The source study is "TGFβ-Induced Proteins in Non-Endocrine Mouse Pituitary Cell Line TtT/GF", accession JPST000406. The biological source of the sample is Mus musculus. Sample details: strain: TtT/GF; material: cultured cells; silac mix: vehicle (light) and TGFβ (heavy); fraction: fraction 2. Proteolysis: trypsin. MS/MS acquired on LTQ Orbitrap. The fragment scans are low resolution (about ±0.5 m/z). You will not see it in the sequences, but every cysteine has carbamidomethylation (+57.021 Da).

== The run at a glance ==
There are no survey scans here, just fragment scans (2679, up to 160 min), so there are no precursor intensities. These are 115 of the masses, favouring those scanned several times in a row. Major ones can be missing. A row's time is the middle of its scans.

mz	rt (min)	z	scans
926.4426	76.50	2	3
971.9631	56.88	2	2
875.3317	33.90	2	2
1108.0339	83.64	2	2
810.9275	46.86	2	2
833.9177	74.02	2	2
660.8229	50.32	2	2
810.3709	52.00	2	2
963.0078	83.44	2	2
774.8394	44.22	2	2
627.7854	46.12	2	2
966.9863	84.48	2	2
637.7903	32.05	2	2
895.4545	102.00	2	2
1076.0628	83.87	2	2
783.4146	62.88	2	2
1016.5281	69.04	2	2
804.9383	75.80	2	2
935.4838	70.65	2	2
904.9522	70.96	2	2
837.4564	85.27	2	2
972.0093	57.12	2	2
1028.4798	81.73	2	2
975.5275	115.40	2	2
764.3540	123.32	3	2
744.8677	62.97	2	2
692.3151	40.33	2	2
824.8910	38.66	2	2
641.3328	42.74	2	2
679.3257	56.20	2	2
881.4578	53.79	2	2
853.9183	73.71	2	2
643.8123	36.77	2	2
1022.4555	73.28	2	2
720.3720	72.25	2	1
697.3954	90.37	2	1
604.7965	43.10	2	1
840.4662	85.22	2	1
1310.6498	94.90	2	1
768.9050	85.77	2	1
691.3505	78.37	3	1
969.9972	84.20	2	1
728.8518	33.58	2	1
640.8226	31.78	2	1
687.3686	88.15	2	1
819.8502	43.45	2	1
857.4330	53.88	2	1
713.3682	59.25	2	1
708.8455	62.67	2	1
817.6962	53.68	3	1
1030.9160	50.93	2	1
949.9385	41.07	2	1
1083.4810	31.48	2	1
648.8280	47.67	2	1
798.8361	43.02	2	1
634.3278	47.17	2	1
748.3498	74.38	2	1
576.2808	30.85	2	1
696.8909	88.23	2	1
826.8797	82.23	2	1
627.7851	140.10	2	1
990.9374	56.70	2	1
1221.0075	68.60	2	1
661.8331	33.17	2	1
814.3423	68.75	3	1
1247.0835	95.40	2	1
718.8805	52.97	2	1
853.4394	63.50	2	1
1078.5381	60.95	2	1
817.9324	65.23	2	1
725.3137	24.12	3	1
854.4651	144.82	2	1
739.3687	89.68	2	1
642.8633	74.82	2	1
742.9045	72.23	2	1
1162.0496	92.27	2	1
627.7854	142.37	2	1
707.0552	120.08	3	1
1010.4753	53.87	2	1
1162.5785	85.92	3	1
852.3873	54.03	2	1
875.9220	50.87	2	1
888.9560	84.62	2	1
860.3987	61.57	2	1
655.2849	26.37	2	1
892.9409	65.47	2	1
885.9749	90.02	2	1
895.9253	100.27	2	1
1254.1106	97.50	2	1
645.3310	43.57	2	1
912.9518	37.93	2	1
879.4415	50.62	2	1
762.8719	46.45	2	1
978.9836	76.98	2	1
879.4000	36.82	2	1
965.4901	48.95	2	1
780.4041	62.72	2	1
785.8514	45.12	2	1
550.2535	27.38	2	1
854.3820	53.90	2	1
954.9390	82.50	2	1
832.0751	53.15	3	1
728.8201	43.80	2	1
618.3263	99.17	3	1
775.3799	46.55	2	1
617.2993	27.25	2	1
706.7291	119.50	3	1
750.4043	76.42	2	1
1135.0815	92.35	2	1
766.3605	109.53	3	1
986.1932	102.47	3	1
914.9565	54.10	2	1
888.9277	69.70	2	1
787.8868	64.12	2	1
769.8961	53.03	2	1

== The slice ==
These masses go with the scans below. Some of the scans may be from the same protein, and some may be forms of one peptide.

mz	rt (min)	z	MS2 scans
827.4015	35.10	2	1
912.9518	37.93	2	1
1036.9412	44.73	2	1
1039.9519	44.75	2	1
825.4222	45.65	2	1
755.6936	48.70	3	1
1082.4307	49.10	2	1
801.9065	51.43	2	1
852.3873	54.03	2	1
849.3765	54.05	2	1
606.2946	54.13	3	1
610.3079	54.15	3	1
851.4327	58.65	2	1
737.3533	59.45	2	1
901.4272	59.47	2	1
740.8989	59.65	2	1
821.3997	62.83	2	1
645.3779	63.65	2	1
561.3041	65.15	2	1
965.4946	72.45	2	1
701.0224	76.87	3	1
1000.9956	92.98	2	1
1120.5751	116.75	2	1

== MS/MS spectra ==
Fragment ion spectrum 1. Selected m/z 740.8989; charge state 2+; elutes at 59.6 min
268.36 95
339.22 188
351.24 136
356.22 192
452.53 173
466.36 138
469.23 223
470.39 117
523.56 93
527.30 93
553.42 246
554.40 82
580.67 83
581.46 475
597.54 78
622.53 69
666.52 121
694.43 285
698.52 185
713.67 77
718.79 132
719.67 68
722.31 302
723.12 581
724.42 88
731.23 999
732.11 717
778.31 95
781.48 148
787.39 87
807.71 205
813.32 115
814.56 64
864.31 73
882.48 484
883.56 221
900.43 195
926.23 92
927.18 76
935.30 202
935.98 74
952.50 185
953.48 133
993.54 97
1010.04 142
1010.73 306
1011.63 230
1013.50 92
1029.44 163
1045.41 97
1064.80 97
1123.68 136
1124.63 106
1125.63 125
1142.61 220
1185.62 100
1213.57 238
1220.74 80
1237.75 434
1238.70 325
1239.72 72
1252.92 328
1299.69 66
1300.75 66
First choice: VESTEQLIEIASR[Label:13C(6)]
Confidence in the match: very strong
Annotated peaks:
268.36 95 y2
339.22 188 y3
351.24 136 none
356.22 192 none
452.53 173 y4
466.36 138 none
469.23 223 none
470.39 117 none
523.56 93 none
527.30 93 none
553.42 246 none
554.40 82 none
580.67 83 none
581.46 475 y5
597.54 78 none
622.53 69 none
666.52 121 none
694.43 285 y6
698.52 185 none
713.67 77 none
718.79 132 none
719.67 68 none
722.31 302 none
723.12 581 none
724.42 88 none
731.23 999 none
732.11 717 none
778.31 95 none
781.48 148 none
787.39 87 b7
807.71 205 y7
813.32 115 none
814.56 64 none
864.31 73 none
882.48 484 b8-H2O
883.56 221 b8-H2O 13C
900.43 195 b8
926.23 92 none
927.18 76 none
935.30 202 none
935.98 74 none
952.50 185 none
953.48 133 none
993.54 97 none
1010.04 142 none
1010.73 306 none
1011.63 230 none
1013.50 92 none
1029.44 163 b9
1045.41 97 none
1064.80 97 y9
1123.68 136 none
1124.63 106 none
1125.63 125 b10-NH3
1142.61 220 b10
1185.62 100 none
1213.57 238 b11
1220.74 80 none
1237.75 434 none
1238.70 325 none
1239.72 72 none
1252.92 328 y11
1299.69 66 none
1300.75 66 none

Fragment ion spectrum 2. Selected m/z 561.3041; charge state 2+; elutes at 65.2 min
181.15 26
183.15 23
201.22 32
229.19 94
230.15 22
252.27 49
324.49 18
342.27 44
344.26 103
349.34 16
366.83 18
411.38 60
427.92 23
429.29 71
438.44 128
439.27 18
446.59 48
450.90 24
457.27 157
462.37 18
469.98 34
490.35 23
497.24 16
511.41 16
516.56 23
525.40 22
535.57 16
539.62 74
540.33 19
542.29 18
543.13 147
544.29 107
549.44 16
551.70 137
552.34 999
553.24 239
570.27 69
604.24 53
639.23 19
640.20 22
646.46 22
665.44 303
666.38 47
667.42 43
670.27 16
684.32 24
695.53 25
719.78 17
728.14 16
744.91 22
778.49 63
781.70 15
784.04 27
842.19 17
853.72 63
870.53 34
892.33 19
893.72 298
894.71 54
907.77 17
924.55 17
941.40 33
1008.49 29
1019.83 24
First choice: LDDLINWAR[Label:13C(6)]
Confidence in the match: very strong
Annotated peaks:
181.15 26 y1
183.15 23 none
201.22 32 a2
229.19 94 b2
230.15 22 none
252.27 49 y2
324.49 18 none
342.27 44 none
344.26 103 b3
349.34 16 none
366.83 18 none
411.38 60 none
427.92 23 none
429.29 71 a4
438.44 128 y3 or y7-H2O++
439.27 18 none
446.59 48 none
450.90 24 none
457.27 157 b4
462.37 18 none
469.98 34 none
490.35 23 none
497.24 16 none
511.41 16 none
516.56 23 none
525.40 22 none
535.57 16 none
539.62 74 none
540.33 19 none
542.29 18 none
543.13 147 none
544.29 107 none
549.44 16 none
551.70 137 none
552.34 999 none
553.24 239 none
570.27 69 b5
604.24 53 none
639.23 19 none
640.20 22 none
646.46 22 none
665.44 303 y5
666.38 47 none
667.42 43 none
670.27 16 none
684.32 24 b6
695.53 25 none
719.78 17 none
728.14 16 none
744.91 22 none
778.49 63 y6
781.70 15 none
784.04 27 none
842.19 17 none
853.72 63 none
870.53 34 b7
892.33 19 none
893.72 298 y7
894.71 54 y7 13C
907.77 17 none
924.55 17 none
941.40 33 b8
1008.49 29 y8
1019.83 24 none

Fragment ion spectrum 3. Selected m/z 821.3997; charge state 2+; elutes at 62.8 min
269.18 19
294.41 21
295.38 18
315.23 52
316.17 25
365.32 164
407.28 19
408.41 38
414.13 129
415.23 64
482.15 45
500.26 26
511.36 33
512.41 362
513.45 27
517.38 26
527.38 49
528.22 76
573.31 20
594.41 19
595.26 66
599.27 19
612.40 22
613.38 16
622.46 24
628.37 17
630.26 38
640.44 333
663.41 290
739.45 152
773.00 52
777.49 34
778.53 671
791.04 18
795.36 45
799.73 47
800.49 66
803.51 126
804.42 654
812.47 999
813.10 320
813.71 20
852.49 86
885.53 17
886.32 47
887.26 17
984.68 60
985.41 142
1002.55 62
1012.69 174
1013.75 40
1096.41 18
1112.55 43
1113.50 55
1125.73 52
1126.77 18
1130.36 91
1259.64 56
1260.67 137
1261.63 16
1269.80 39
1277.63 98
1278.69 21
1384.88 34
First choice: QEDGSLCLVQFPSR[Label:13C(6)]
Confidence in the match: very strong
Annotated peaks:
269.18 19 none
294.41 21 none
295.38 18 none
315.23 52 none
316.17 25 none
365.32 164 y3
407.28 19 none
408.41 38 none
414.13 129 none
415.23 64 none
482.15 45 none
500.26 26 b5-NH3
511.36 33 none
512.41 362 y4
513.45 27 y4 13C
517.38 26 b5
527.38 49 none
528.22 76 none
573.31 20 none
594.41 19 none
595.26 66 none
599.27 19 none
612.40 22 b6-H2O
613.38 16 none
622.46 24 y5-H2O
628.37 17 none
630.26 38 b6
640.44 333 y5
663.41 290 none
739.45 152 y6
773.00 52 none
777.49 34 none
778.53 671 none
791.04 18 none
795.36 45 none
799.73 47 none
800.49 66 none
803.51 126 none
804.42 654 none
812.47 999 precursor-H2O++
813.10 320 none
813.71 20 none
852.49 86 y7
885.53 17 none
886.32 47 none
887.26 17 none
984.68 60 none
985.41 142 b9-NH3
1002.55 62 b9
1012.69 174 y8
1013.75 40 y8 13C
1096.41 18 none
1112.55 43 b10-H2O
1113.50 55 b10-NH3
1125.73 52 y9
1126.77 18 y9 13C
1130.36 91 none
1259.64 56 b11-H2O
1260.67 137 b11-NH3
1261.63 16 b11-NH3 13C
1269.80 39 y11
1277.63 98 b11
1278.69 21 b11 13C
1384.88 34 y12

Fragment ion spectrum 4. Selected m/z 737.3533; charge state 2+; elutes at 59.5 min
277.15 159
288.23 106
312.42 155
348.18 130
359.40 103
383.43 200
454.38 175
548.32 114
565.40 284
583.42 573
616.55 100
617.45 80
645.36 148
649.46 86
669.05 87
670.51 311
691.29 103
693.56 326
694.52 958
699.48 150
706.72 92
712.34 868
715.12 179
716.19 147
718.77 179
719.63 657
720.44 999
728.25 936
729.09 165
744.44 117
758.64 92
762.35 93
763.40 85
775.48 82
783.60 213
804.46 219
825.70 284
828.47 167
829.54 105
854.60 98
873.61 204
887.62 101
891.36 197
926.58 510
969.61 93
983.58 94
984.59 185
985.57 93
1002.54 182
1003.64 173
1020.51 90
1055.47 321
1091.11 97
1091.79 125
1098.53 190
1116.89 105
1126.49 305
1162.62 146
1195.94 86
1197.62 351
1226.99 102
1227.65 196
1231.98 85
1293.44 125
First choice: FEAAETLEEAAMR[Label:13C(6)]
Confidence in the match: very strong
Annotated peaks:
277.15 159 b2
288.23 106 none
312.42 155 y2
348.18 130 b3
359.40 103 none
383.43 200 y3
454.38 175 y4
548.32 114 b5
565.40 284 y5-H2O
583.42 573 y5
616.55 100 none
617.45 80 none
645.36 148 none
649.46 86 b6
669.05 87 none
670.51 311 none
691.29 103 none
693.56 326 none
694.52 958 none
699.48 150 none
706.72 92 none
712.34 868 y6
715.12 179 none
716.19 147 none
718.77 179 none
719.63 657 none
720.44 999 none
728.25 936 precursor-H2O++
729.09 165 none
744.44 117 b7-H2O
758.64 92 none
762.35 93 b7
763.40 85 none
775.48 82 none
783.60 213 none
804.46 219 none
825.70 284 none
828.47 167 none
829.54 105 none
854.60 98 none
873.61 204 none
887.62 101 none
891.36 197 b8
926.58 510 y8
969.61 93 none
983.58 94 none
984.59 185 none
985.57 93 none
1002.54 182 b9-H2O
1003.64 173 none
1020.51 90 b9
1055.47 321 y9
1091.11 97 none
1091.79 125 none
1098.53 190 none
1116.89 105 none
1126.49 305 y10
1162.62 146 b11
1195.94 86 none
1197.62 351 y11
1226.99 102 none
1227.65 196 none
1231.98 85 none
1293.44 125 b12

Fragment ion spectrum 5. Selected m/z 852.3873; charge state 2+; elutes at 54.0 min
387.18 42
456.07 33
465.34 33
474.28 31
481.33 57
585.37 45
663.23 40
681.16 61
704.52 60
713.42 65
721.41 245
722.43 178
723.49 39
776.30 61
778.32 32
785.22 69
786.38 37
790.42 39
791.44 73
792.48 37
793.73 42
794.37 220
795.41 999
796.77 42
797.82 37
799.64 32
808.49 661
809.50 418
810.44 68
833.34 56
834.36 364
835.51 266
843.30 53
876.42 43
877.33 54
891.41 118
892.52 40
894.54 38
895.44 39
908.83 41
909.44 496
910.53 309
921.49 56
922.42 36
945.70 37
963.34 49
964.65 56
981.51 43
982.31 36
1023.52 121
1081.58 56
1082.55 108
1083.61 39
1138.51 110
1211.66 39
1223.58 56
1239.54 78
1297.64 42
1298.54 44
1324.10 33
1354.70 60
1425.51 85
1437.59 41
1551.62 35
First choice: FMADTDLDPGCTLNK[Label:13C(6)]
Confidence in the match: very strong
Annotated peaks:
387.18 42 none
456.07 33 none
465.34 33 b4
474.28 31 none
481.33 57 y4
585.37 45 none
663.23 40 b6-H2O
681.16 61 b6
704.52 60 none
713.42 65 y13++
721.41 245 none
722.43 178 none
723.49 39 none
776.30 61 b7-H2O
778.32 32 y7-NH3
785.22 69 none
786.38 37 none
790.42 39 none
791.44 73 none
792.48 37 none
793.73 42 none
794.37 220 b7
795.41 999 y7
796.77 42 none
797.82 37 none
799.64 32 none
808.49 661 none
809.50 418 none
810.44 68 none
833.34 56 none
834.36 364 none
835.51 266 none
843.30 53 none
876.42 43 none
877.33 54 none
891.41 118 b8-H2O
892.52 40 none
894.54 38 none
895.44 39 none
908.83 41 none
909.44 496 b8
910.53 309 none
921.49 56 none
922.42 36 none
945.70 37 none
963.34 49 none
964.65 56 none
981.51 43 none
982.31 36 none
1023.52 121 y9
1081.58 56 none
1082.55 108 none
1083.61 39 none
1138.51 110 y10
1211.66 39 none
1223.58 56 b11
1239.54 78 y11
1297.64 42 none
1298.54 44 none
1324.10 33 none
1354.70 60 y12
1425.51 85 y13
1437.59 41 b13
1551.62 35 b14

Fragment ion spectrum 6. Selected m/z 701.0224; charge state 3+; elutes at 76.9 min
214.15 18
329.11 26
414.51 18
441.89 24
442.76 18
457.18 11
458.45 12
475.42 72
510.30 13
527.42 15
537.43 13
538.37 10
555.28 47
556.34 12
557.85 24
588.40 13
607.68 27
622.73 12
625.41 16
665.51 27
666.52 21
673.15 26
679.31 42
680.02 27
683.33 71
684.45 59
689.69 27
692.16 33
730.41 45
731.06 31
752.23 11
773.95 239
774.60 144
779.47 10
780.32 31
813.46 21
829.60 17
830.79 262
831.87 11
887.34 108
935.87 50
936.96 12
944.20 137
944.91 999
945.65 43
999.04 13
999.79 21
First choice: NVDLLSDMVQEHDEPILK[Label:13C(6)]
Confidence in the match: very strong
Annotated peaks:
214.15 18 none
329.11 26 b3
414.51 18 none
441.89 24 none
442.76 18 none
457.18 11 none
458.45 12 none
475.42 72 none
510.30 13 none
527.42 15 none
537.43 13 none
538.37 10 none
555.28 47 b5
556.34 12 b5 13C
557.85 24 y9++
588.40 13 none
607.68 27 none
622.73 12 none
625.41 16 none
665.51 27 none
666.52 21 none
673.15 26 y11++
679.31 42 none
680.02 27 none
683.33 71 none
684.45 59 none
689.69 27 none
692.16 33 none
730.41 45 y12++
731.06 31 none
752.23 11 none
773.95 239 y13++
774.60 144 none
779.47 10 none
780.32 31 none
813.46 21 b14++
829.60 17 none
830.79 262 y14++
831.87 11 none
887.34 108 y15++
935.87 50 none
936.96 12 none
944.20 137 none
944.91 999 y16++
945.65 43 none
999.04 13 none
999.79 21 none

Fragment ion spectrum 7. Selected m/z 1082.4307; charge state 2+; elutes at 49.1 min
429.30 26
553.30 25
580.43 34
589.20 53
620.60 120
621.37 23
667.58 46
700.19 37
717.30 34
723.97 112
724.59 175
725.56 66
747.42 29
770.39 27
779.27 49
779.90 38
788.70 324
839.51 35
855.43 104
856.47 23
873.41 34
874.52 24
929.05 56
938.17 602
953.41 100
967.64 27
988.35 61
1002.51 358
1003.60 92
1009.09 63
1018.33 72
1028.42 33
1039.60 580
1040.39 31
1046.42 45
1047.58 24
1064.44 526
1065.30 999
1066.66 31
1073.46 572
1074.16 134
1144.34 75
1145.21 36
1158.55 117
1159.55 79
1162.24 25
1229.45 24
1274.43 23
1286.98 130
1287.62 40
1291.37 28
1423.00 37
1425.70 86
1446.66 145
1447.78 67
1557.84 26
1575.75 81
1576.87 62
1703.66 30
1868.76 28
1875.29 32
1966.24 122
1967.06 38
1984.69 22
First choice: ECPSDECGAGVFMGSHFDR[Label:13C(6)]
Confidence in the match: very strong
Annotated peaks:
429.30 26 none
553.30 25 none
580.43 34 y4
589.20 53 b5
620.60 120 none
621.37 23 none
667.58 46 none
700.19 37 b6-H2O
717.30 34 none
723.97 112 y13++
724.59 175 y6
725.56 66 y6 13C
747.42 29 none
770.39 27 none
779.27 49 none
779.90 38 none
788.70 324 y14++
839.51 35 none
855.43 104 y7
856.47 23 y7 13C
873.41 34 none
874.52 24 none
929.05 56 none
938.17 602 y17++
953.41 100 none
967.64 27 none
988.35 61 b9-H2O
1002.51 358 y8
1003.60 92 y8 13C
1009.09 63 none
1018.33 72 none
1028.42 33 none
1039.60 580 none
1040.39 31 none
1046.42 45 none
1047.58 24 none
1064.44 526 none
1065.30 999 none
1066.66 31 none
1073.46 572 precursor-H2O++
1074.16 134 none
1144.34 75 none
1145.21 36 none
1158.55 117 y10
1159.55 79 y10 13C
1162.24 25 none
1229.45 24 none
1274.43 23 none
1286.98 130 none
1287.62 40 none
1291.37 28 none
1423.00 37 none
1425.70 86 none
1446.66 145 y13
1447.78 67 y13 13C
1557.84 26 y14-H2O
1575.75 81 y14
1576.87 62 y14 13C
1703.66 30 b16-H2O
1868.76 28 b17
1875.29 32 none
1966.24 122 none
1967.06 38 none
1984.69 22 none

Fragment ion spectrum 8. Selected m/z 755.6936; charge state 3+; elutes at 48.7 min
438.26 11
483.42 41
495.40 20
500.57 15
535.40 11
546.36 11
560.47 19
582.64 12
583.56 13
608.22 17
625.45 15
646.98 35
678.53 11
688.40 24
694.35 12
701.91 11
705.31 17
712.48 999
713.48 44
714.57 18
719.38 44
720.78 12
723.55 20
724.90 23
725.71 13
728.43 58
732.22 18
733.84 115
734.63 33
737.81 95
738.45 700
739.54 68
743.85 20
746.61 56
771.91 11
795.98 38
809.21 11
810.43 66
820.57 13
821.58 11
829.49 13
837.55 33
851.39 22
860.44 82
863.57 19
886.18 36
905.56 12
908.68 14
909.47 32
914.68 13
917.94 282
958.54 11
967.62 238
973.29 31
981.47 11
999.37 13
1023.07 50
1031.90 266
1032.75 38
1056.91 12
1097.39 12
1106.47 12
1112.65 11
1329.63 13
First choice: AMEVDER[Label:13C(6)]PTEQYSDIGGLDK[Label:13C(6)]
Confidence in the match: very strong
Annotated peaks:
438.26 11 none
483.42 41 none
495.40 20 y5
500.57 15 none
535.40 11 none
546.36 11 none
560.47 19 none
582.64 12 none
583.56 13 none
608.22 17 none
625.45 15 none
646.98 35 b11++
678.53 11 none
688.40 24 y18+++
694.35 12 none
701.91 11 none
705.31 17 none
712.48 999 none
713.48 44 none
714.57 18 none
719.38 44 b12-H2O++
720.78 12 none
723.55 20 y7
724.90 23 none
725.71 13 none
728.43 58 b12++
732.22 18 none
733.84 115 none
734.63 33 none
737.81 95 none
738.45 700 none
739.54 68 none
743.85 20 none
746.61 56 none
771.91 11 none
795.98 38 y14++
809.21 11 none
810.43 66 y8
820.57 13 none
821.58 11 none
829.49 13 none
837.55 33 b7
851.39 22 y15-H2O++
860.44 82 y15++
863.57 19 none
886.18 36 b15++
905.56 12 none
908.68 14 none
909.47 32 none
914.68 13 none
917.94 282 y16++
958.54 11 none
967.62 238 y17++
973.29 31 none
981.47 11 none
999.37 13 none
1023.07 50 y18-H2O++
1031.90 266 y18++
1032.75 38 none
1056.91 12 none
1097.39 12 none
1106.47 12 none
1112.65 11 none
1329.63 13 none

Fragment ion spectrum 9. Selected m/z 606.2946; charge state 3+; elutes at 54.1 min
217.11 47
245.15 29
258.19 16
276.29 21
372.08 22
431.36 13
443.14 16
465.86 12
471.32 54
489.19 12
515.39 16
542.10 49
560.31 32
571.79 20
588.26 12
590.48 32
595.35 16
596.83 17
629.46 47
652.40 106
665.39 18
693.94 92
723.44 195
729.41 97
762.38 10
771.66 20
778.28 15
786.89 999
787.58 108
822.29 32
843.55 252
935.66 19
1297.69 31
First choice: MLDAEDIVNTARPDEK
Confidence in the match: very strong
Annotated peaks:
217.11 47 a2
245.15 29 b2
258.19 16 none
276.29 21 y2
372.08 22 none
431.36 13 none
443.14 16 none
465.86 12 none
471.32 54 y4-NH3
489.19 12 none
515.39 16 none
542.10 49 none
560.31 32 b5
571.79 20 y10++
588.26 12 none
590.48 32 none
595.35 16 none
596.83 17 none
629.46 47 y11++
652.40 106 none
665.39 18 none
693.94 92 y12++
723.44 195 none
729.41 97 y13++
762.38 10 none
771.66 20 b14++
778.28 15 none
786.89 999 y14++
787.58 108 none
822.29 32 none
843.55 252 y15++
935.66 19 none
1297.69 31 none

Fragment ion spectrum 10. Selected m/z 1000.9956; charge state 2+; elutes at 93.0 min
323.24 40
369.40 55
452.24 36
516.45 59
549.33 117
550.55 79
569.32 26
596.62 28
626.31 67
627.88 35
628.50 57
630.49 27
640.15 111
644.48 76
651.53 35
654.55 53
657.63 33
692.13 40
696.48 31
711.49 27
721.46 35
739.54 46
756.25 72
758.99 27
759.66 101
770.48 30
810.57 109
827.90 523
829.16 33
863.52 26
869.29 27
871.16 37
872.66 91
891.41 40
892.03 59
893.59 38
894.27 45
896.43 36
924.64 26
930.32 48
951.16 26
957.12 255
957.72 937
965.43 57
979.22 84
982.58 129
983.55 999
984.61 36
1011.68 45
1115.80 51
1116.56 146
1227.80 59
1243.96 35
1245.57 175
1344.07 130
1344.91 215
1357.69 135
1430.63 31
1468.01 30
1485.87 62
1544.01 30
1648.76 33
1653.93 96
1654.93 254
First choice: AFGAPNVVEDEIDQYLSK[Label:13C(6)]
Confidence in the match: very strong
Annotated peaks:
323.24 40 none
369.40 55 none
452.24 36 none
516.45 59 y4
549.33 117 none
550.55 79 none
569.32 26 none
596.62 28 none
626.31 67 none
627.88 35 none
628.50 57 none
630.49 27 none
640.15 111 none
644.48 76 y5
651.53 35 none
654.55 53 none
657.63 33 b7
692.13 40 none
696.48 31 none
711.49 27 none
721.46 35 none
739.54 46 b8-NH3
756.25 72 none
758.99 27 none
759.66 101 y6
770.48 30 none
810.57 109 none
827.90 523 y14++
829.16 33 none
863.52 26 y15++
869.29 27 none
871.16 37 none
872.66 91 y7
891.41 40 none
892.03 59 y16++
893.59 38 none
894.27 45 none
896.43 36 none
924.64 26 none
930.32 48 none
951.16 26 none
957.12 255 none
957.72 937 none
965.43 57 none
979.22 84 none
982.58 129 b10-H2O
983.55 999 b10-NH3 or y8-H2O
984.61 36 none
1011.68 45 none
1115.80 51 none
1116.56 146 y9
1227.80 59 y10-H2O
1243.96 35 none
1245.57 175 y10
1344.07 130 none
1344.91 215 y11
1357.69 135 b13
1430.63 31 none
1468.01 30 none
1485.87 62 b14
1544.01 30 none
1648.76 33 b15
1653.93 96 none
1654.93 254 y14

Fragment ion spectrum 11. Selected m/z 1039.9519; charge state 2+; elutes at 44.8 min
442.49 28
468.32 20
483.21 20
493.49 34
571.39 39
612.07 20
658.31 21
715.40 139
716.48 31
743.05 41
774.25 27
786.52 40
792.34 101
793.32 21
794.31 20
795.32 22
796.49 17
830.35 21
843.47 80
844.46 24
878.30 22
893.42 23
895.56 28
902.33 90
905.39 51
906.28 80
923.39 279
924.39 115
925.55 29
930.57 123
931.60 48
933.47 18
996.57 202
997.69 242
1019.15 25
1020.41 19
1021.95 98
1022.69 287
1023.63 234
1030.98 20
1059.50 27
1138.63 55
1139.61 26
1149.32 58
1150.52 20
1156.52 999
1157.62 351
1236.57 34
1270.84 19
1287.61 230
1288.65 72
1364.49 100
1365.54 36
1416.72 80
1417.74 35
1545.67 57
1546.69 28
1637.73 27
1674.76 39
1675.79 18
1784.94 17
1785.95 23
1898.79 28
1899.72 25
First choice: IYQEEEMPESGAGSEFNR[Label:13C(6)]
Confidence in the match: very strong
Annotated peaks:
442.49 28 none
468.32 20 none
483.21 20 none
493.49 34 none
571.39 39 y4
612.07 20 none
658.31 21 y5
715.40 139 y6
716.48 31 y6 13C
743.05 41 none
774.25 27 b6-H2O
786.52 40 y7
792.34 101 b6
793.32 21 b6 13C
794.31 20 none
795.32 22 none
796.49 17 none
830.35 21 none
843.47 80 y8
844.46 24 y8 13C
878.30 22 none
893.42 23 none
895.56 28 none
902.33 90 y16++
905.39 51 b7-H2O
906.28 80 b7-NH3
923.39 279 b7
924.39 115 b7 13C
925.55 29 none
930.57 123 y9
931.60 48 y9 13C
933.47 18 none
996.57 202 none
997.69 242 none
1019.15 25 none
1020.41 19 b8
1021.95 98 none
1022.69 287 none
1023.63 234 none
1030.98 20 none
1059.50 27 y10
1138.63 55 y11-H2O
1139.61 26 none
1149.32 58 none
1150.52 20 none
1156.52 999 y11
1157.62 351 y11 13C
1236.57 34 b10
1270.84 19 none
1287.61 230 y12
1288.65 72 y12 13C
1364.49 100 b12
1365.54 36 b12 13C
1416.72 80 y13
1417.74 35 y13 13C
1545.67 57 y14
1546.69 28 y14 13C
1637.73 27 b15
1674.76 39 y15
1675.79 18 y15 13C
1784.94 17 none
1785.95 23 none
1898.79 28 b17
1899.72 25 b17 13C

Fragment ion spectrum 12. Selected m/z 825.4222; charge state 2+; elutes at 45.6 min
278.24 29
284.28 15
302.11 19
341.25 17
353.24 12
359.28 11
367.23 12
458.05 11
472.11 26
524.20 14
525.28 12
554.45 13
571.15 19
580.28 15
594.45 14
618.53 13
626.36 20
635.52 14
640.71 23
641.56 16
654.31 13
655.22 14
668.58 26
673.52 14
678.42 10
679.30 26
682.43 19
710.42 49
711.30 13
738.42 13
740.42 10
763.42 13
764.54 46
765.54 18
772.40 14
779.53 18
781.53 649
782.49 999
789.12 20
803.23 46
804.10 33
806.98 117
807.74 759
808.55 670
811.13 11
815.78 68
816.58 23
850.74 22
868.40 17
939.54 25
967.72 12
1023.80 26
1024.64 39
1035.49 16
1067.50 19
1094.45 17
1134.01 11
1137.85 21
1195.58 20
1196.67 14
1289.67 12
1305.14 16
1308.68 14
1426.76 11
First choice: EAQLALGNAAADATEAK[Label:13C(6)]
Confidence in the match: very strong
Annotated peaks:
278.24 29 none
284.28 15 none
302.11 19 none
341.25 17 none
353.24 12 none
359.28 11 none
367.23 12 none
458.05 11 none
472.11 26 none
524.20 14 none
525.28 12 none
554.45 13 none
571.15 19 none
580.28 15 none
594.45 14 none
618.53 13 none
626.36 20 none
635.52 14 none
640.71 23 none
641.56 16 none
654.31 13 none
655.22 14 none
668.58 26 none
673.52 14 none
678.42 10 none
679.30 26 none
682.43 19 none
710.42 49 none
711.30 13 none
738.42 13 none
740.42 10 none
763.42 13 none
764.54 46 y8-H2O
765.54 18 none
772.40 14 none
779.53 18 none
781.53 649 none
782.49 999 y8
789.12 20 none
803.23 46 none
804.10 33 none
806.98 117 none
807.74 759 none
808.55 670 none
811.13 11 none
815.78 68 none
816.58 23 none
850.74 22 b9-H2O
868.40 17 none
939.54 25 b10
967.72 12 none
1023.80 26 none
1024.64 39 y11
1035.49 16 none
1067.50 19 none
1094.45 17 none
1134.01 11 none
1137.85 21 y12
1195.58 20 none
1196.67 14 none
1289.67 12 none
1305.14 16 none
1308.68 14 none
1426.76 11 none

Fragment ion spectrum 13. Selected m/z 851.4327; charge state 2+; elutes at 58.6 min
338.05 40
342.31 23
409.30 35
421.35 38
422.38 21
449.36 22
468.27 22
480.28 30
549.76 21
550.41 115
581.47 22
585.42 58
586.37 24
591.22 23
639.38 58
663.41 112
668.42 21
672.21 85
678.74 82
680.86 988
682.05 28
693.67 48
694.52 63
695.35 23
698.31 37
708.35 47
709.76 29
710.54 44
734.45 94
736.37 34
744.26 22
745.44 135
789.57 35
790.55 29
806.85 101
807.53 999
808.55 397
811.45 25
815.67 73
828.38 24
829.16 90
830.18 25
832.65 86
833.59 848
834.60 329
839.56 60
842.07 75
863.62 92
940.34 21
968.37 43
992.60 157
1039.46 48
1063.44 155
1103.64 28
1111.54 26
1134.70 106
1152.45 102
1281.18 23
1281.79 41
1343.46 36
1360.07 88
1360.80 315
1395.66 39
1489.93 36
First choice: VLEPEAAEEALENGPK[Label:13C(6)]
Confidence in the match: very strong
Annotated peaks:
338.05 40 none
342.31 23 b3
409.30 35 none
421.35 38 none
422.38 21 none
449.36 22 none
468.27 22 none
480.28 30 none
549.76 21 none
550.41 115 y5 or b5-H2O
581.47 22 none
585.42 58 none
586.37 24 none
591.22 23 none
639.38 58 b6
663.41 112 y6
668.42 21 none
672.21 85 y13-H2O++
678.74 82 none
680.86 988 y13++
682.05 28 none
693.67 48 none
694.52 63 none
695.35 23 none
698.31 37 none
708.35 47 none
709.76 29 none
710.54 44 b7
734.45 94 y7
736.37 34 none
744.26 22 none
745.44 135 y14++
789.57 35 none
790.55 29 none
806.85 101 none
807.53 999 none
808.55 397 none
811.45 25 none
815.67 73 none
828.38 24 none
829.16 90 none
830.18 25 none
832.65 86 none
833.59 848 none
834.60 329 none
839.56 60 b8
842.07 75 none
863.62 92 y8
940.34 21 none
968.37 43 b9
992.60 157 y9
1039.46 48 b10
1063.44 155 y10
1103.64 28 none
1111.54 26 none
1134.70 106 y11
1152.45 102 b11
1281.18 23 none
1281.79 41 b12
1343.46 36 none
1360.07 88 none
1360.80 315 y13
1395.66 39 b13
1489.93 36 y14

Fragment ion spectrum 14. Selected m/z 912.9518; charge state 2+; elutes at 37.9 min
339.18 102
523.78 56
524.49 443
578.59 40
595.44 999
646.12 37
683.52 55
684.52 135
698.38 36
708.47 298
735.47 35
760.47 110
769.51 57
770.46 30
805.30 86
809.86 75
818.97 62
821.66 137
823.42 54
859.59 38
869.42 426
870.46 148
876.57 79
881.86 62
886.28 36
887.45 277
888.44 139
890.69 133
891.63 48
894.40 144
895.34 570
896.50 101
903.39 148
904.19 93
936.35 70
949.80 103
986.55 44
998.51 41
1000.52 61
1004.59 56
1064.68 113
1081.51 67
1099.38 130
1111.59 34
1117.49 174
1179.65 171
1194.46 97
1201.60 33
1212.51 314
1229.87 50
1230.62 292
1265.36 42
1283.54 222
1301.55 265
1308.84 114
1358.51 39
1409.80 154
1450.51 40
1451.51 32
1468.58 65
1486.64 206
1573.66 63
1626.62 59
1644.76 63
First choice: TSVQTEDDQLIAGQSAR[Label:13C(6)]
Confidence in the match: very strong
Annotated peaks:
339.18 102 y3
523.78 56 none
524.49 443 y5
578.59 40 none
595.44 999 y6
646.12 37 none
683.52 55 none
684.52 135 none
698.38 36 none
708.47 298 y7
735.47 35 none
760.47 110 y14-H2O++
769.51 57 y14++
770.46 30 none
805.30 86 none
809.86 75 none
818.97 62 y15++
821.66 137 y8
823.42 54 none
859.59 38 b8-NH3
869.42 426 none
870.46 148 none
876.57 79 b8
881.86 62 none
886.28 36 none
887.45 277 none
888.44 139 none
890.69 133 none
891.63 48 none
894.40 144 none
895.34 570 none
896.50 101 none
903.39 148 none
904.19 93 none
936.35 70 none
949.80 103 y9
986.55 44 b9-H2O
998.51 41 none
1000.52 61 none
1004.59 56 b9
1064.68 113 y10
1081.51 67 none
1099.38 130 b10-H2O
1111.59 34 none
1117.49 174 b10
1179.65 171 y11
1194.46 97 none
1201.60 33 none
1212.51 314 b11-H2O
1229.87 50 none
1230.62 292 b11
1265.36 42 none
1283.54 222 b12-H2O
1301.55 265 b12
1308.84 114 y12
1358.51 39 none
1409.80 154 y13
1450.51 40 none
1451.51 32 none
1468.58 65 none
1486.64 206 b14
1573.66 63 b15
1626.62 59 none
1644.76 63 b16

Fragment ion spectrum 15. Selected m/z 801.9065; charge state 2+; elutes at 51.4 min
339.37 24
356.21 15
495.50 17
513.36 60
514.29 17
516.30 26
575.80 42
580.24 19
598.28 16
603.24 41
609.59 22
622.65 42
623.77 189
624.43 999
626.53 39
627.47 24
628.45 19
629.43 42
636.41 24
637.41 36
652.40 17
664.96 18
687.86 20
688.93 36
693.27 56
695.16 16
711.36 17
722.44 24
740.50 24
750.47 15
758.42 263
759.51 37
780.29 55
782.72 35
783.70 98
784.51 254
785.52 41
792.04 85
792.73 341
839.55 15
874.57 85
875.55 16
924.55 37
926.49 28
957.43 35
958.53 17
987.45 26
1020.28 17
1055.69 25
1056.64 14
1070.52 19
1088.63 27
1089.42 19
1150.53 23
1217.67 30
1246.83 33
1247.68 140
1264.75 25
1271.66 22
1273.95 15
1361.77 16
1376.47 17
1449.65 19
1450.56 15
First choice: ILEPPEGQDEGVWK[Label:13C(6)]
Confidence in the match: very strong
Annotated peaks:
339.37 24 y2
356.21 15 none
495.50 17 none
513.36 60 none
514.29 17 none
516.30 26 none
575.80 42 y10++
580.24 19 none
598.28 16 none
603.24 41 none
609.59 22 none
622.65 42 none
623.77 189 none
624.43 999 y5
626.53 39 none
627.47 24 none
628.45 19 none
629.43 42 none
636.41 24 none
637.41 36 none
652.40 17 none
664.96 18 none
687.86 20 none
688.93 36 y12++
693.27 56 none
695.16 16 none
711.36 17 none
722.44 24 y6-NH3
740.50 24 none
750.47 15 none
758.42 263 none
759.51 37 none
780.29 55 none
782.72 35 none
783.70 98 none
784.51 254 none
785.52 41 none
792.04 85 none
792.73 341 precursor-H2O++
839.55 15 none
874.57 85 none
875.55 16 none
924.55 37 y8
926.49 28 none
957.43 35 none
958.53 17 none
987.45 26 none
1020.28 17 none
1055.69 25 none
1056.64 14 none
1070.52 19 none
1088.63 27 none
1089.42 19 none
1150.53 23 y10
1217.67 30 none
1246.83 33 b12-H2O
1247.68 140 y11
1264.75 25 b12
1271.66 22 none
1273.95 15 none
1361.77 16 none
1376.47 17 none
1449.65 19 none
1450.56 15 none

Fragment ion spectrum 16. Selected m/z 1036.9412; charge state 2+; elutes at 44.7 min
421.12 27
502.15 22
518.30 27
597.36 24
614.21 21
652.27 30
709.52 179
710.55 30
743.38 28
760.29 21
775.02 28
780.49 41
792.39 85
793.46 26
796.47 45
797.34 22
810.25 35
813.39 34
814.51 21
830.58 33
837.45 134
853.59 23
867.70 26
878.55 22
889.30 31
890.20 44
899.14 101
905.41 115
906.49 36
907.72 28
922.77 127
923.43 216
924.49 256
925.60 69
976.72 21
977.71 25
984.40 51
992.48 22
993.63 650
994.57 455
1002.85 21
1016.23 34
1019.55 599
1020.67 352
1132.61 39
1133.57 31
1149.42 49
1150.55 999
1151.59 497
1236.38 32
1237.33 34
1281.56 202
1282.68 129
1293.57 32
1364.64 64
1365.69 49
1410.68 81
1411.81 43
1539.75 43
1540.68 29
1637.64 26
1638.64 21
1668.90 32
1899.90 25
Compared with scan 11, this peptide measures about 6.02 Da lighter. The peaks in common include scan 11's b6, b7, b12 and b15. Shifted by that mass: that scan's y5 to 652.27, y6 to 709.52, y7 to 780.49, y8 to 837.45, y9 to 924.49.
First choice: IYQEEEMPESGAGSEFNR
Confidence in the match: very strong
Annotated peaks:
421.12 27 none
502.15 22 none
518.30 27 y10-H2O++
597.36 24 none
614.21 21 none
652.27 30 y5
709.52 179 y6
710.55 30 y6 13C
743.38 28 none
760.29 21 none
775.02 28 none
780.49 41 y7
792.39 85 b6
793.46 26 b6 13C
796.47 45 none
797.34 22 none
810.25 35 none
813.39 34 none
814.51 21 none
830.58 33 none
837.45 134 y8
853.59 23 none
867.70 26 none
878.55 22 none
889.30 31 none
890.20 44 none
899.14 101 y16++
905.41 115 b7-H2O
906.49 36 none
907.72 28 none
922.77 127 none
923.43 216 b7
924.49 256 y9
925.60 69 y9 13C
976.72 21 none
977.71 25 none
984.40 51 none
992.48 22 a8
993.63 650 none
994.57 455 none
1002.85 21 none
1016.23 34 none
1019.55 599 none
1020.67 352 none
1132.61 39 none
1133.57 31 none
1149.42 49 b9
1150.55 999 y11
1151.59 497 y11 13C
1236.38 32 none
1237.33 34 none
1281.56 202 y12
1282.68 129 y12 13C
1293.57 32 b11
1364.64 64 b12
1365.69 49 b12 13C
1410.68 81 y13
1411.81 43 y13 13C
1539.75 43 y14
1540.68 29 y14 13C
1637.64 26 b15
1638.64 21 b15 13C
1668.90 32 none
1899.90 25 none

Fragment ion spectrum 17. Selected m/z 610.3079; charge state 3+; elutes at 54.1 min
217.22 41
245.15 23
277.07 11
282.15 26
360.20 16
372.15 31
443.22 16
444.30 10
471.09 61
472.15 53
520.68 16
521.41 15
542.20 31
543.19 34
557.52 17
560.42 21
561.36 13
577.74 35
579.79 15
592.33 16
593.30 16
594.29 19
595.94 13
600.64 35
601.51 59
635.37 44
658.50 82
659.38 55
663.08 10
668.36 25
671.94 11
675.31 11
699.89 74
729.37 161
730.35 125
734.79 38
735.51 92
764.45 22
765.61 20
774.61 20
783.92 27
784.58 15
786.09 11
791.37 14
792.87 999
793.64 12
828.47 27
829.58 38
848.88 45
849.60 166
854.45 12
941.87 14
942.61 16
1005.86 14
Against scan 9, the neutral mass is about 12.04 Da heavier. The peaks in common include scan 9's b2 and b5. Moved by the same mass, divided by the ion's charge: scan 9's y10++ to 577.74, y11++ to 635.37, y12++ to 699.89, y13++ to 735.51, y14++ to 792.87.
First choice: MLDAEDIVNTAR[Label:13C(6)]PDEK[Label:13C(6)]
Confidence in the match: very strong
Annotated peaks:
217.22 41 a2
245.15 23 b2
277.07 11 none
282.15 26 y2
360.20 16 none
372.15 31 none
443.22 16 none
444.30 10 none
471.09 61 none
472.15 53 none
520.68 16 none
521.41 15 none
542.20 31 b5-H2O
543.19 34 none
557.52 17 none
560.42 21 b5
561.36 13 none
577.74 35 y10++
579.79 15 none
592.33 16 none
593.30 16 none
594.29 19 none
595.94 13 none
600.64 35 none
601.51 59 none
635.37 44 y11++
658.50 82 none
659.38 55 none
663.08 10 none
668.36 25 b12++
671.94 11 none
675.31 11 none
699.89 74 y12++
729.37 161 none
730.35 125 none
734.79 38 none
735.51 92 y13++
764.45 22 none
765.61 20 none
774.61 20 none
783.92 27 y14-H2O++
784.58 15 none
786.09 11 none
791.37 14 none
792.87 999 y14++
793.64 12 none
828.47 27 y7
829.58 38 none
848.88 45 none
849.60 166 y15++
854.45 12 none
941.87 14 none
942.61 16 none
1005.86 14 none

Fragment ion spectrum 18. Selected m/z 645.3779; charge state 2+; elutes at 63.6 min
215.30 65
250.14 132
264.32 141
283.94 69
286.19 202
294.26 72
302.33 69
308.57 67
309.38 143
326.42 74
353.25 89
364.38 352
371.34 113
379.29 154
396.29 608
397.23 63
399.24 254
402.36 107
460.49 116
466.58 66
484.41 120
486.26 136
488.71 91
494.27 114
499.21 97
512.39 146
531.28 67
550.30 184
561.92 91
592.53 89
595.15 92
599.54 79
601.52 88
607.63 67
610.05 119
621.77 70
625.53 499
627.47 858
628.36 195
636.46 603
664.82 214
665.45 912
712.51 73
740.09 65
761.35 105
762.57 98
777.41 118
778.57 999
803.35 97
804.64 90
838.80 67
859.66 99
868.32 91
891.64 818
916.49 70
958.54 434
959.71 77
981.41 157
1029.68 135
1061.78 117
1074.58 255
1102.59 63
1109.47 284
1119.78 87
First choice: IDGLLIDQIQR[Label:13C(6)]
Confidence in the match: very strong
Annotated peaks:
215.30 65 none
250.14 132 none
264.32 141 none
283.94 69 none
286.19 202 b3
294.26 72 none
302.33 69 none
308.57 67 none
309.38 143 y2
326.42 74 none
353.25 89 none
364.38 352 none
371.34 113 a4
379.29 154 none
396.29 608 none
397.23 63 none
399.24 254 b4
402.36 107 none
460.49 116 none
466.58 66 none
484.41 120 none
486.26 136 none
488.71 91 none
494.27 114 b5-H2O
499.21 97 none
512.39 146 b5
531.28 67 y9++
550.30 184 y4
561.92 91 none
592.53 89 none
595.15 92 none
599.54 79 none
601.52 88 none
607.63 67 b6-H2O
610.05 119 none
621.77 70 none
625.53 499 b6
627.47 858 none
628.36 195 none
636.46 603 precursor-H2O++
664.82 214 none
665.45 912 y5
712.51 73 a7
740.09 65 none
761.35 105 none
762.57 98 none
777.41 118 none
778.57 999 y6
803.35 97 none
804.64 90 none
838.80 67 none
859.66 99 none
868.32 91 none
891.64 818 y7
916.49 70 none
958.54 434 none
959.71 77 none
981.41 157 none
1029.68 135 none
1061.78 117 y9
1074.58 255 none
1102.59 63 none
1109.47 284 none
1119.78 87 none

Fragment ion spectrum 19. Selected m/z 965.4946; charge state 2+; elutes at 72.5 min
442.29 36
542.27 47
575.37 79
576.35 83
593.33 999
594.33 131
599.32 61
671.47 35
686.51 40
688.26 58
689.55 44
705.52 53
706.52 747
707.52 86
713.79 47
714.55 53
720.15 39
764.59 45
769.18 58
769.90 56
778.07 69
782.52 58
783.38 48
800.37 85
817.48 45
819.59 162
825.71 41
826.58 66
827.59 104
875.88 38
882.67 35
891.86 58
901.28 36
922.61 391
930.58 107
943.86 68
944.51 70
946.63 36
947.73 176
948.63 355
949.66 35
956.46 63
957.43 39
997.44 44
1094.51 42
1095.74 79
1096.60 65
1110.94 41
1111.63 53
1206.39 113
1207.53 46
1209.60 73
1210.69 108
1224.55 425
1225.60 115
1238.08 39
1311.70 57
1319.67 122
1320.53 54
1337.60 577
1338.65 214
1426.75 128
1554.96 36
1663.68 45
First choice: YLVQDTDEFILPTGANK[Label:13C(6)]
Confidence in the match: very strong
Annotated peaks:
442.29 36 none
542.27 47 none
575.37 79 y6-H2O
576.35 83 y6-NH3
593.33 999 y6
594.33 131 y6 13C
599.32 61 none
671.47 35 none
686.51 40 none
688.26 58 none
689.55 44 y7-NH3
705.52 53 none
706.52 747 y7
707.52 86 y7 13C
713.79 47 none
714.55 53 none
720.15 39 none
764.59 45 none
769.18 58 none
769.90 56 none
778.07 69 y14++
782.52 58 none
783.38 48 none
800.37 85 none
817.48 45 b7-H2O
819.59 162 y8
825.71 41 none
826.58 66 none
827.59 104 y15++
875.88 38 none
882.67 35 none
891.86 58 none
901.28 36 none
922.61 391 none
930.58 107 none
943.86 68 none
944.51 70 none
946.63 36 b8-H2O
947.73 176 none
948.63 355 none
949.66 35 none
956.46 63 none
957.43 39 none
997.44 44 none
1094.51 42 b9-NH3
1095.74 79 y10
1096.60 65 y10 13C
1110.94 41 none
1111.63 53 b9
1206.39 113 none
1207.53 46 none
1209.60 73 none
1210.69 108 y11
1224.55 425 b10
1225.60 115 b10 13C
1238.08 39 none
1311.70 57 y12
1319.67 122 b11-H2O
1320.53 54 none
1337.60 577 b11
1338.65 214 b11 13C
1426.75 128 y13
1554.96 36 y14
1663.68 45 b15

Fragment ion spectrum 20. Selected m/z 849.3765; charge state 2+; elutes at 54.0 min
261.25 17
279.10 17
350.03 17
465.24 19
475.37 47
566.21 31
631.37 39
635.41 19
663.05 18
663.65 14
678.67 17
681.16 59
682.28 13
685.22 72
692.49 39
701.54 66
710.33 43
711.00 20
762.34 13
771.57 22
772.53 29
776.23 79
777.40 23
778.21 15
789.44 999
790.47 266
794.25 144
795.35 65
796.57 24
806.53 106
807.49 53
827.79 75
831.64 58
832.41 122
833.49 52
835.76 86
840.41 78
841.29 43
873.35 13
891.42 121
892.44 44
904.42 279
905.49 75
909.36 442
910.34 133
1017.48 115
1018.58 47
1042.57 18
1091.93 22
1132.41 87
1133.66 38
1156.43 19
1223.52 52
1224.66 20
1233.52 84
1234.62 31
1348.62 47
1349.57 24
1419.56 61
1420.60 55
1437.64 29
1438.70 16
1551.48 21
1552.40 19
Compared with scan 5, this peptide measures about 6.02 Da lighter. Shared peaks include scan 5's b6, b7, b8, b11, b13 and b14. Moved by the same mass: scan 5's y4 to 475.37, y7 to 789.44, y9 to 1017.48, y10 to 1132.41, y11 to 1233.52.
First choice: FMADTDLDPGCTLNK
Confidence in the match: very strong
Annotated peaks:
261.25 17 none
279.10 17 b2
350.03 17 none
465.24 19 none
475.37 47 y4
566.21 31 b5
631.37 39 none
635.41 19 none
663.05 18 none
663.65 14 none
678.67 17 none
681.16 59 b6
682.28 13 b6 13C
685.22 72 none
692.49 39 y6
701.54 66 none
710.33 43 y13++
711.00 20 none
762.34 13 none
771.57 22 none
772.53 29 none
776.23 79 b7-H2O
777.40 23 b7-H2O 13C
778.21 15 none
789.44 999 y7
790.47 266 y7 13C
794.25 144 b7
795.35 65 b7 13C
796.57 24 none
806.53 106 none
807.49 53 none
827.79 75 none
831.64 58 none
832.41 122 none
833.49 52 none
835.76 86 none
840.41 78 precursor-H2O++
841.29 43 none
873.35 13 none
891.42 121 b8-H2O
892.44 44 b8-H2O 13C
904.42 279 y8
905.49 75 y8 13C
909.36 442 b8
910.34 133 b8 13C
1017.48 115 y9
1018.58 47 y9 13C
1042.57 18 none
1091.93 22 none
1132.41 87 y10
1133.66 38 none
1156.43 19 none
1223.52 52 b11
1224.66 20 b11 13C
1233.52 84 y11
1234.62 31 y11 13C
1348.62 47 y12
1349.57 24 y12 13C
1419.56 61 none
1420.60 55 none
1437.64 29 b13
1438.70 16 b13 13C
1551.48 21 b14
1552.40 19 b14 13C

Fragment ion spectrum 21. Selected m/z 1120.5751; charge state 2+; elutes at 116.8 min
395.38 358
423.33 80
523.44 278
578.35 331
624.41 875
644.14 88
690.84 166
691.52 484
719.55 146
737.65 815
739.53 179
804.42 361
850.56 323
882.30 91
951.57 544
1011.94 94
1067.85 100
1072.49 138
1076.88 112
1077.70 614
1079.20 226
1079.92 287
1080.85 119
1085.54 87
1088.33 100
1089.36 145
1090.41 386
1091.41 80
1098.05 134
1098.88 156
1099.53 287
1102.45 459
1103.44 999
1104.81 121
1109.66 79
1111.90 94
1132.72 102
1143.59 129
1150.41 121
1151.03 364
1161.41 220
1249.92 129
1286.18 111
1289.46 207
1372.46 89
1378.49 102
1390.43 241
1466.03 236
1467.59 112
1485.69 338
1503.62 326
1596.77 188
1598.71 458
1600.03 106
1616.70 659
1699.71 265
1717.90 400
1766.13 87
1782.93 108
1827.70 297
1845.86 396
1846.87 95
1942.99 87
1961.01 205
First choice: TGDAISVMSEVAQTLLTQDVR[Label:13C(6)]
Confidence in the match: very strong
Annotated peaks:
395.38 358 y3
423.33 80 none
523.44 278 y4
578.35 331 none
624.41 875 y5
644.14 88 b7
690.84 166 none
691.52 484 none
719.55 146 y6-H2O
737.65 815 y6
739.53 179 none
804.42 361 none
850.56 323 y7
882.30 91 none
951.57 544 y8
1011.94 94 none
1067.85 100 none
1072.49 138 b11-H2O
1076.88 112 none
1077.70 614 none
1079.20 226 none
1079.92 287 none
1080.85 119 none
1085.54 87 none
1088.33 100 none
1089.36 145 none
1090.41 386 b11
1091.41 80 b11 13C
1098.05 134 none
1098.88 156 none
1099.53 287 none
1102.45 459 none
1103.44 999 none
1104.81 121 none
1109.66 79 none
1111.90 94 precursor-H2O++
1132.72 102 y10-H2O
1143.59 129 b12-H2O
1150.41 121 none
1151.03 364 y10
1161.41 220 b12
1249.92 129 y11
1286.18 111 none
1289.46 207 b13
1372.46 89 none
1378.49 102 none
1390.43 241 none
1466.03 236 y13
1467.59 112 none
1485.69 338 b15-H2O
1503.62 326 b15
1596.77 188 y14
1598.71 458 none
1600.03 106 none
1616.70 659 b16
1699.71 265 none
1717.90 400 b17
1766.13 87 none
1782.93 108 y16
1827.70 297 none
1845.86 396 b18
1846.87 95 b18 13C
1942.99 87 b19-H2O
1961.01 205 b19

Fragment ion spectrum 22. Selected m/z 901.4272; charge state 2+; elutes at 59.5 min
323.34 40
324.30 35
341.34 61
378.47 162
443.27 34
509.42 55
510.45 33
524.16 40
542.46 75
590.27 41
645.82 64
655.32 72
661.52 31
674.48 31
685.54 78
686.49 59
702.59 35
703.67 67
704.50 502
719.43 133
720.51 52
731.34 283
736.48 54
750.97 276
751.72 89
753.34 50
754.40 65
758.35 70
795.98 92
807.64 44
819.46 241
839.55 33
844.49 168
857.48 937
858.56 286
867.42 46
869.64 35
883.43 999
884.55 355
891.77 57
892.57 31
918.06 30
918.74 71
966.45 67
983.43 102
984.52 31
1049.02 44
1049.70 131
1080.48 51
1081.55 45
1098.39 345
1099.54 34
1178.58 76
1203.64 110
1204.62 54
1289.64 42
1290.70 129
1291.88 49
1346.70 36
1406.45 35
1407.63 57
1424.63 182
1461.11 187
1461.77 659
First choice: NPEPWEMVDPTQPQK[Label:13C(6)]
Confidence in the match: very strong
Annotated peaks:
323.34 40 b3-H2O
324.30 35 none
341.34 61 b3
378.47 162 y3
443.27 34 none
509.42 55 none
510.45 33 none
524.16 40 none
542.46 75 none
590.27 41 none
645.82 64 none
655.32 72 none
661.52 31 none
674.48 31 none
685.54 78 none
686.49 59 none
702.59 35 none
703.67 67 none
704.50 502 y6
719.43 133 none
720.51 52 none
731.34 283 y12++
736.48 54 b6-NH3
750.97 276 none
751.72 89 none
753.34 50 b6
754.40 65 none
758.35 70 none
795.98 92 y13++
807.64 44 none
819.46 241 y7
839.55 33 none
844.49 168 y14++
857.48 937 none
858.56 286 none
867.42 46 b7-NH3
869.64 35 none
883.43 999 none
884.55 355 none
891.77 57 none
892.57 31 none
918.06 30 none
918.74 71 y8
966.45 67 b8-NH3
983.43 102 b8
984.52 31 b8 13C
1049.02 44 none
1049.70 131 y9
1080.48 51 b9-H2O
1081.55 45 none
1098.39 345 b9
1099.54 34 b9 13C
1178.58 76 none
1203.64 110 none
1204.62 54 none
1289.64 42 none
1290.70 129 none
1291.88 49 none
1346.70 36 y11-H2O
1406.45 35 none
1407.63 57 b12-NH3
1424.63 182 b12
1461.11 187 none
1461.77 659 y12

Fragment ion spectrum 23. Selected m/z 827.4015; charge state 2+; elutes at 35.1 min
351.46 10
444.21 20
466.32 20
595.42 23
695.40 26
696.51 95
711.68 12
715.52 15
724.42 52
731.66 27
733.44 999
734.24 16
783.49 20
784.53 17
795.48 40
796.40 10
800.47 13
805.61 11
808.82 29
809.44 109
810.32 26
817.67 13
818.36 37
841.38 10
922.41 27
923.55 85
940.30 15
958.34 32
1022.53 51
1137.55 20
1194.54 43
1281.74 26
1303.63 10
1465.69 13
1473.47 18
First choice: STPSSGDVQVTEDAVR[Label:13C(6)]
Confidence in the match: very strong
Annotated peaks:
351.46 10 none
444.21 20 none
466.32 20 y4
595.42 23 y5
695.40 26 none
696.51 95 y6
711.68 12 none
715.52 15 none
724.42 52 y14-H2O++
731.66 27 none
733.44 999 y14++
734.24 16 none
783.49 20 none
784.53 17 none
795.48 40 y7
796.40 10 y7 13C
800.47 13 none
805.61 11 none
808.82 29 none
809.44 109 none
810.32 26 none
817.67 13 none
818.36 37 precursor-H2O++
841.38 10 b9-H2O
922.41 27 none
923.55 85 y8
940.30 15 none
958.34 32 b10
1022.53 51 y9
1137.55 20 y10
1194.54 43 y11
1281.74 26 y12
1303.63 10 b13
1465.69 13 none
1473.47 18 none

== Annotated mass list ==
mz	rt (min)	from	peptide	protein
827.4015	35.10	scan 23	STPSSGDVQVTEDAVR[Label:13C(6)]	Gtf2f1
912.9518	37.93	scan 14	TSVQTEDDQLIAGQSAR[Label:13C(6)]	Ctnna1 (or a close relative)
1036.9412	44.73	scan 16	IYQEEEMPESGAGSEFNR	Gtf2f1
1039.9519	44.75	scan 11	IYQEEEMPESGAGSEFNR[Label:13C(6)]	Gtf2f1
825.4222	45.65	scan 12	EAQLALGNAAADATEAK[Label:13C(6)]	Lamc1
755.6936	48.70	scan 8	AMEVDER[Label:13C(6)]PTEQYSDIGGLDK[Label:13C(6)]	Psmc3
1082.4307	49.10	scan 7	ECPSDECGAGVFMGSHFDR[Label:13C(6)]	Rps27a
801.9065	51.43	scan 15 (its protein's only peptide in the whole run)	ILEPPEGQDEGVWK[Label:13C(6)]	Mob4 (rests on one peptide)
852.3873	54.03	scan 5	FMADTDLDPGCTLNK[Label:13C(6)]	Tars1
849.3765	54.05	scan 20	FMADTDLDPGCTLNK	Tars1
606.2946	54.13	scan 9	MLDAEDIVNTARPDEK	Actn4
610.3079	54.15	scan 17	MLDAEDIVNTAR[Label:13C(6)]PDEK[Label:13C(6)]	Actn4
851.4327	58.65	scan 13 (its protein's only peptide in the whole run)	VLEPEAAEEALENGPK[Label:13C(6)]	Acbd3 (rests on one peptide)
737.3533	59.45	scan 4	FEAAETLEEAAMR[Label:13C(6)]	Klc1
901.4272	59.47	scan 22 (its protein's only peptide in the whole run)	NPEPWEMVDPTQPQK[Label:13C(6)]	Nmes1 (rests on one peptide)
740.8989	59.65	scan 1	VESTEQLIEIASR[Label:13C(6)]	Lamc1
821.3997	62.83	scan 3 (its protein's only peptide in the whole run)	QEDGSLCLVQFPSR[Label:13C(6)]	Srp19 (rests on one peptide)
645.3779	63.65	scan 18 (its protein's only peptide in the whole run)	IDGLLIDQIQR[Label:13C(6)]	Mrps22 (rests on one peptide)
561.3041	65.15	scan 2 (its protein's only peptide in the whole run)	LDDLINWAR[Label:13C(6)]	Ndufs7 (rests on one peptide)
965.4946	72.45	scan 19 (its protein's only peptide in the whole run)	YLVQDTDEFILPTGANK[Label:13C(6)]	Timm23 (rests on one peptide)
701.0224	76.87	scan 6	NVDLLSDMVQEHDEPILK[Label:13C(6)]	Nap1l1
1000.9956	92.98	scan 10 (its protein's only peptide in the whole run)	AFGAPNVVEDEIDQYLSK[Label:13C(6)]	Nploc4 (rests on one peptide)
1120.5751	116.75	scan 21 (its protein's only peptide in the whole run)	TGDAISVMSEVAQTLLTQDVR[Label:13C(6)]	Agpat1 (rests on one peptide)

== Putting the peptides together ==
- Scans 1 and 12: 2 peptides of Laminin subunit gamma-1 (Lamc1, P02468). These scans cover residues 1136-1148 and 1405-1421 of its 1607 residues.
- Scans 11, 16 and 23: 2 peptides of General transcription factor IIF subunit 1 (Gtf2f1, Q3THK3). These scans cover residues 56-73 and 436-451 of its 508 residues.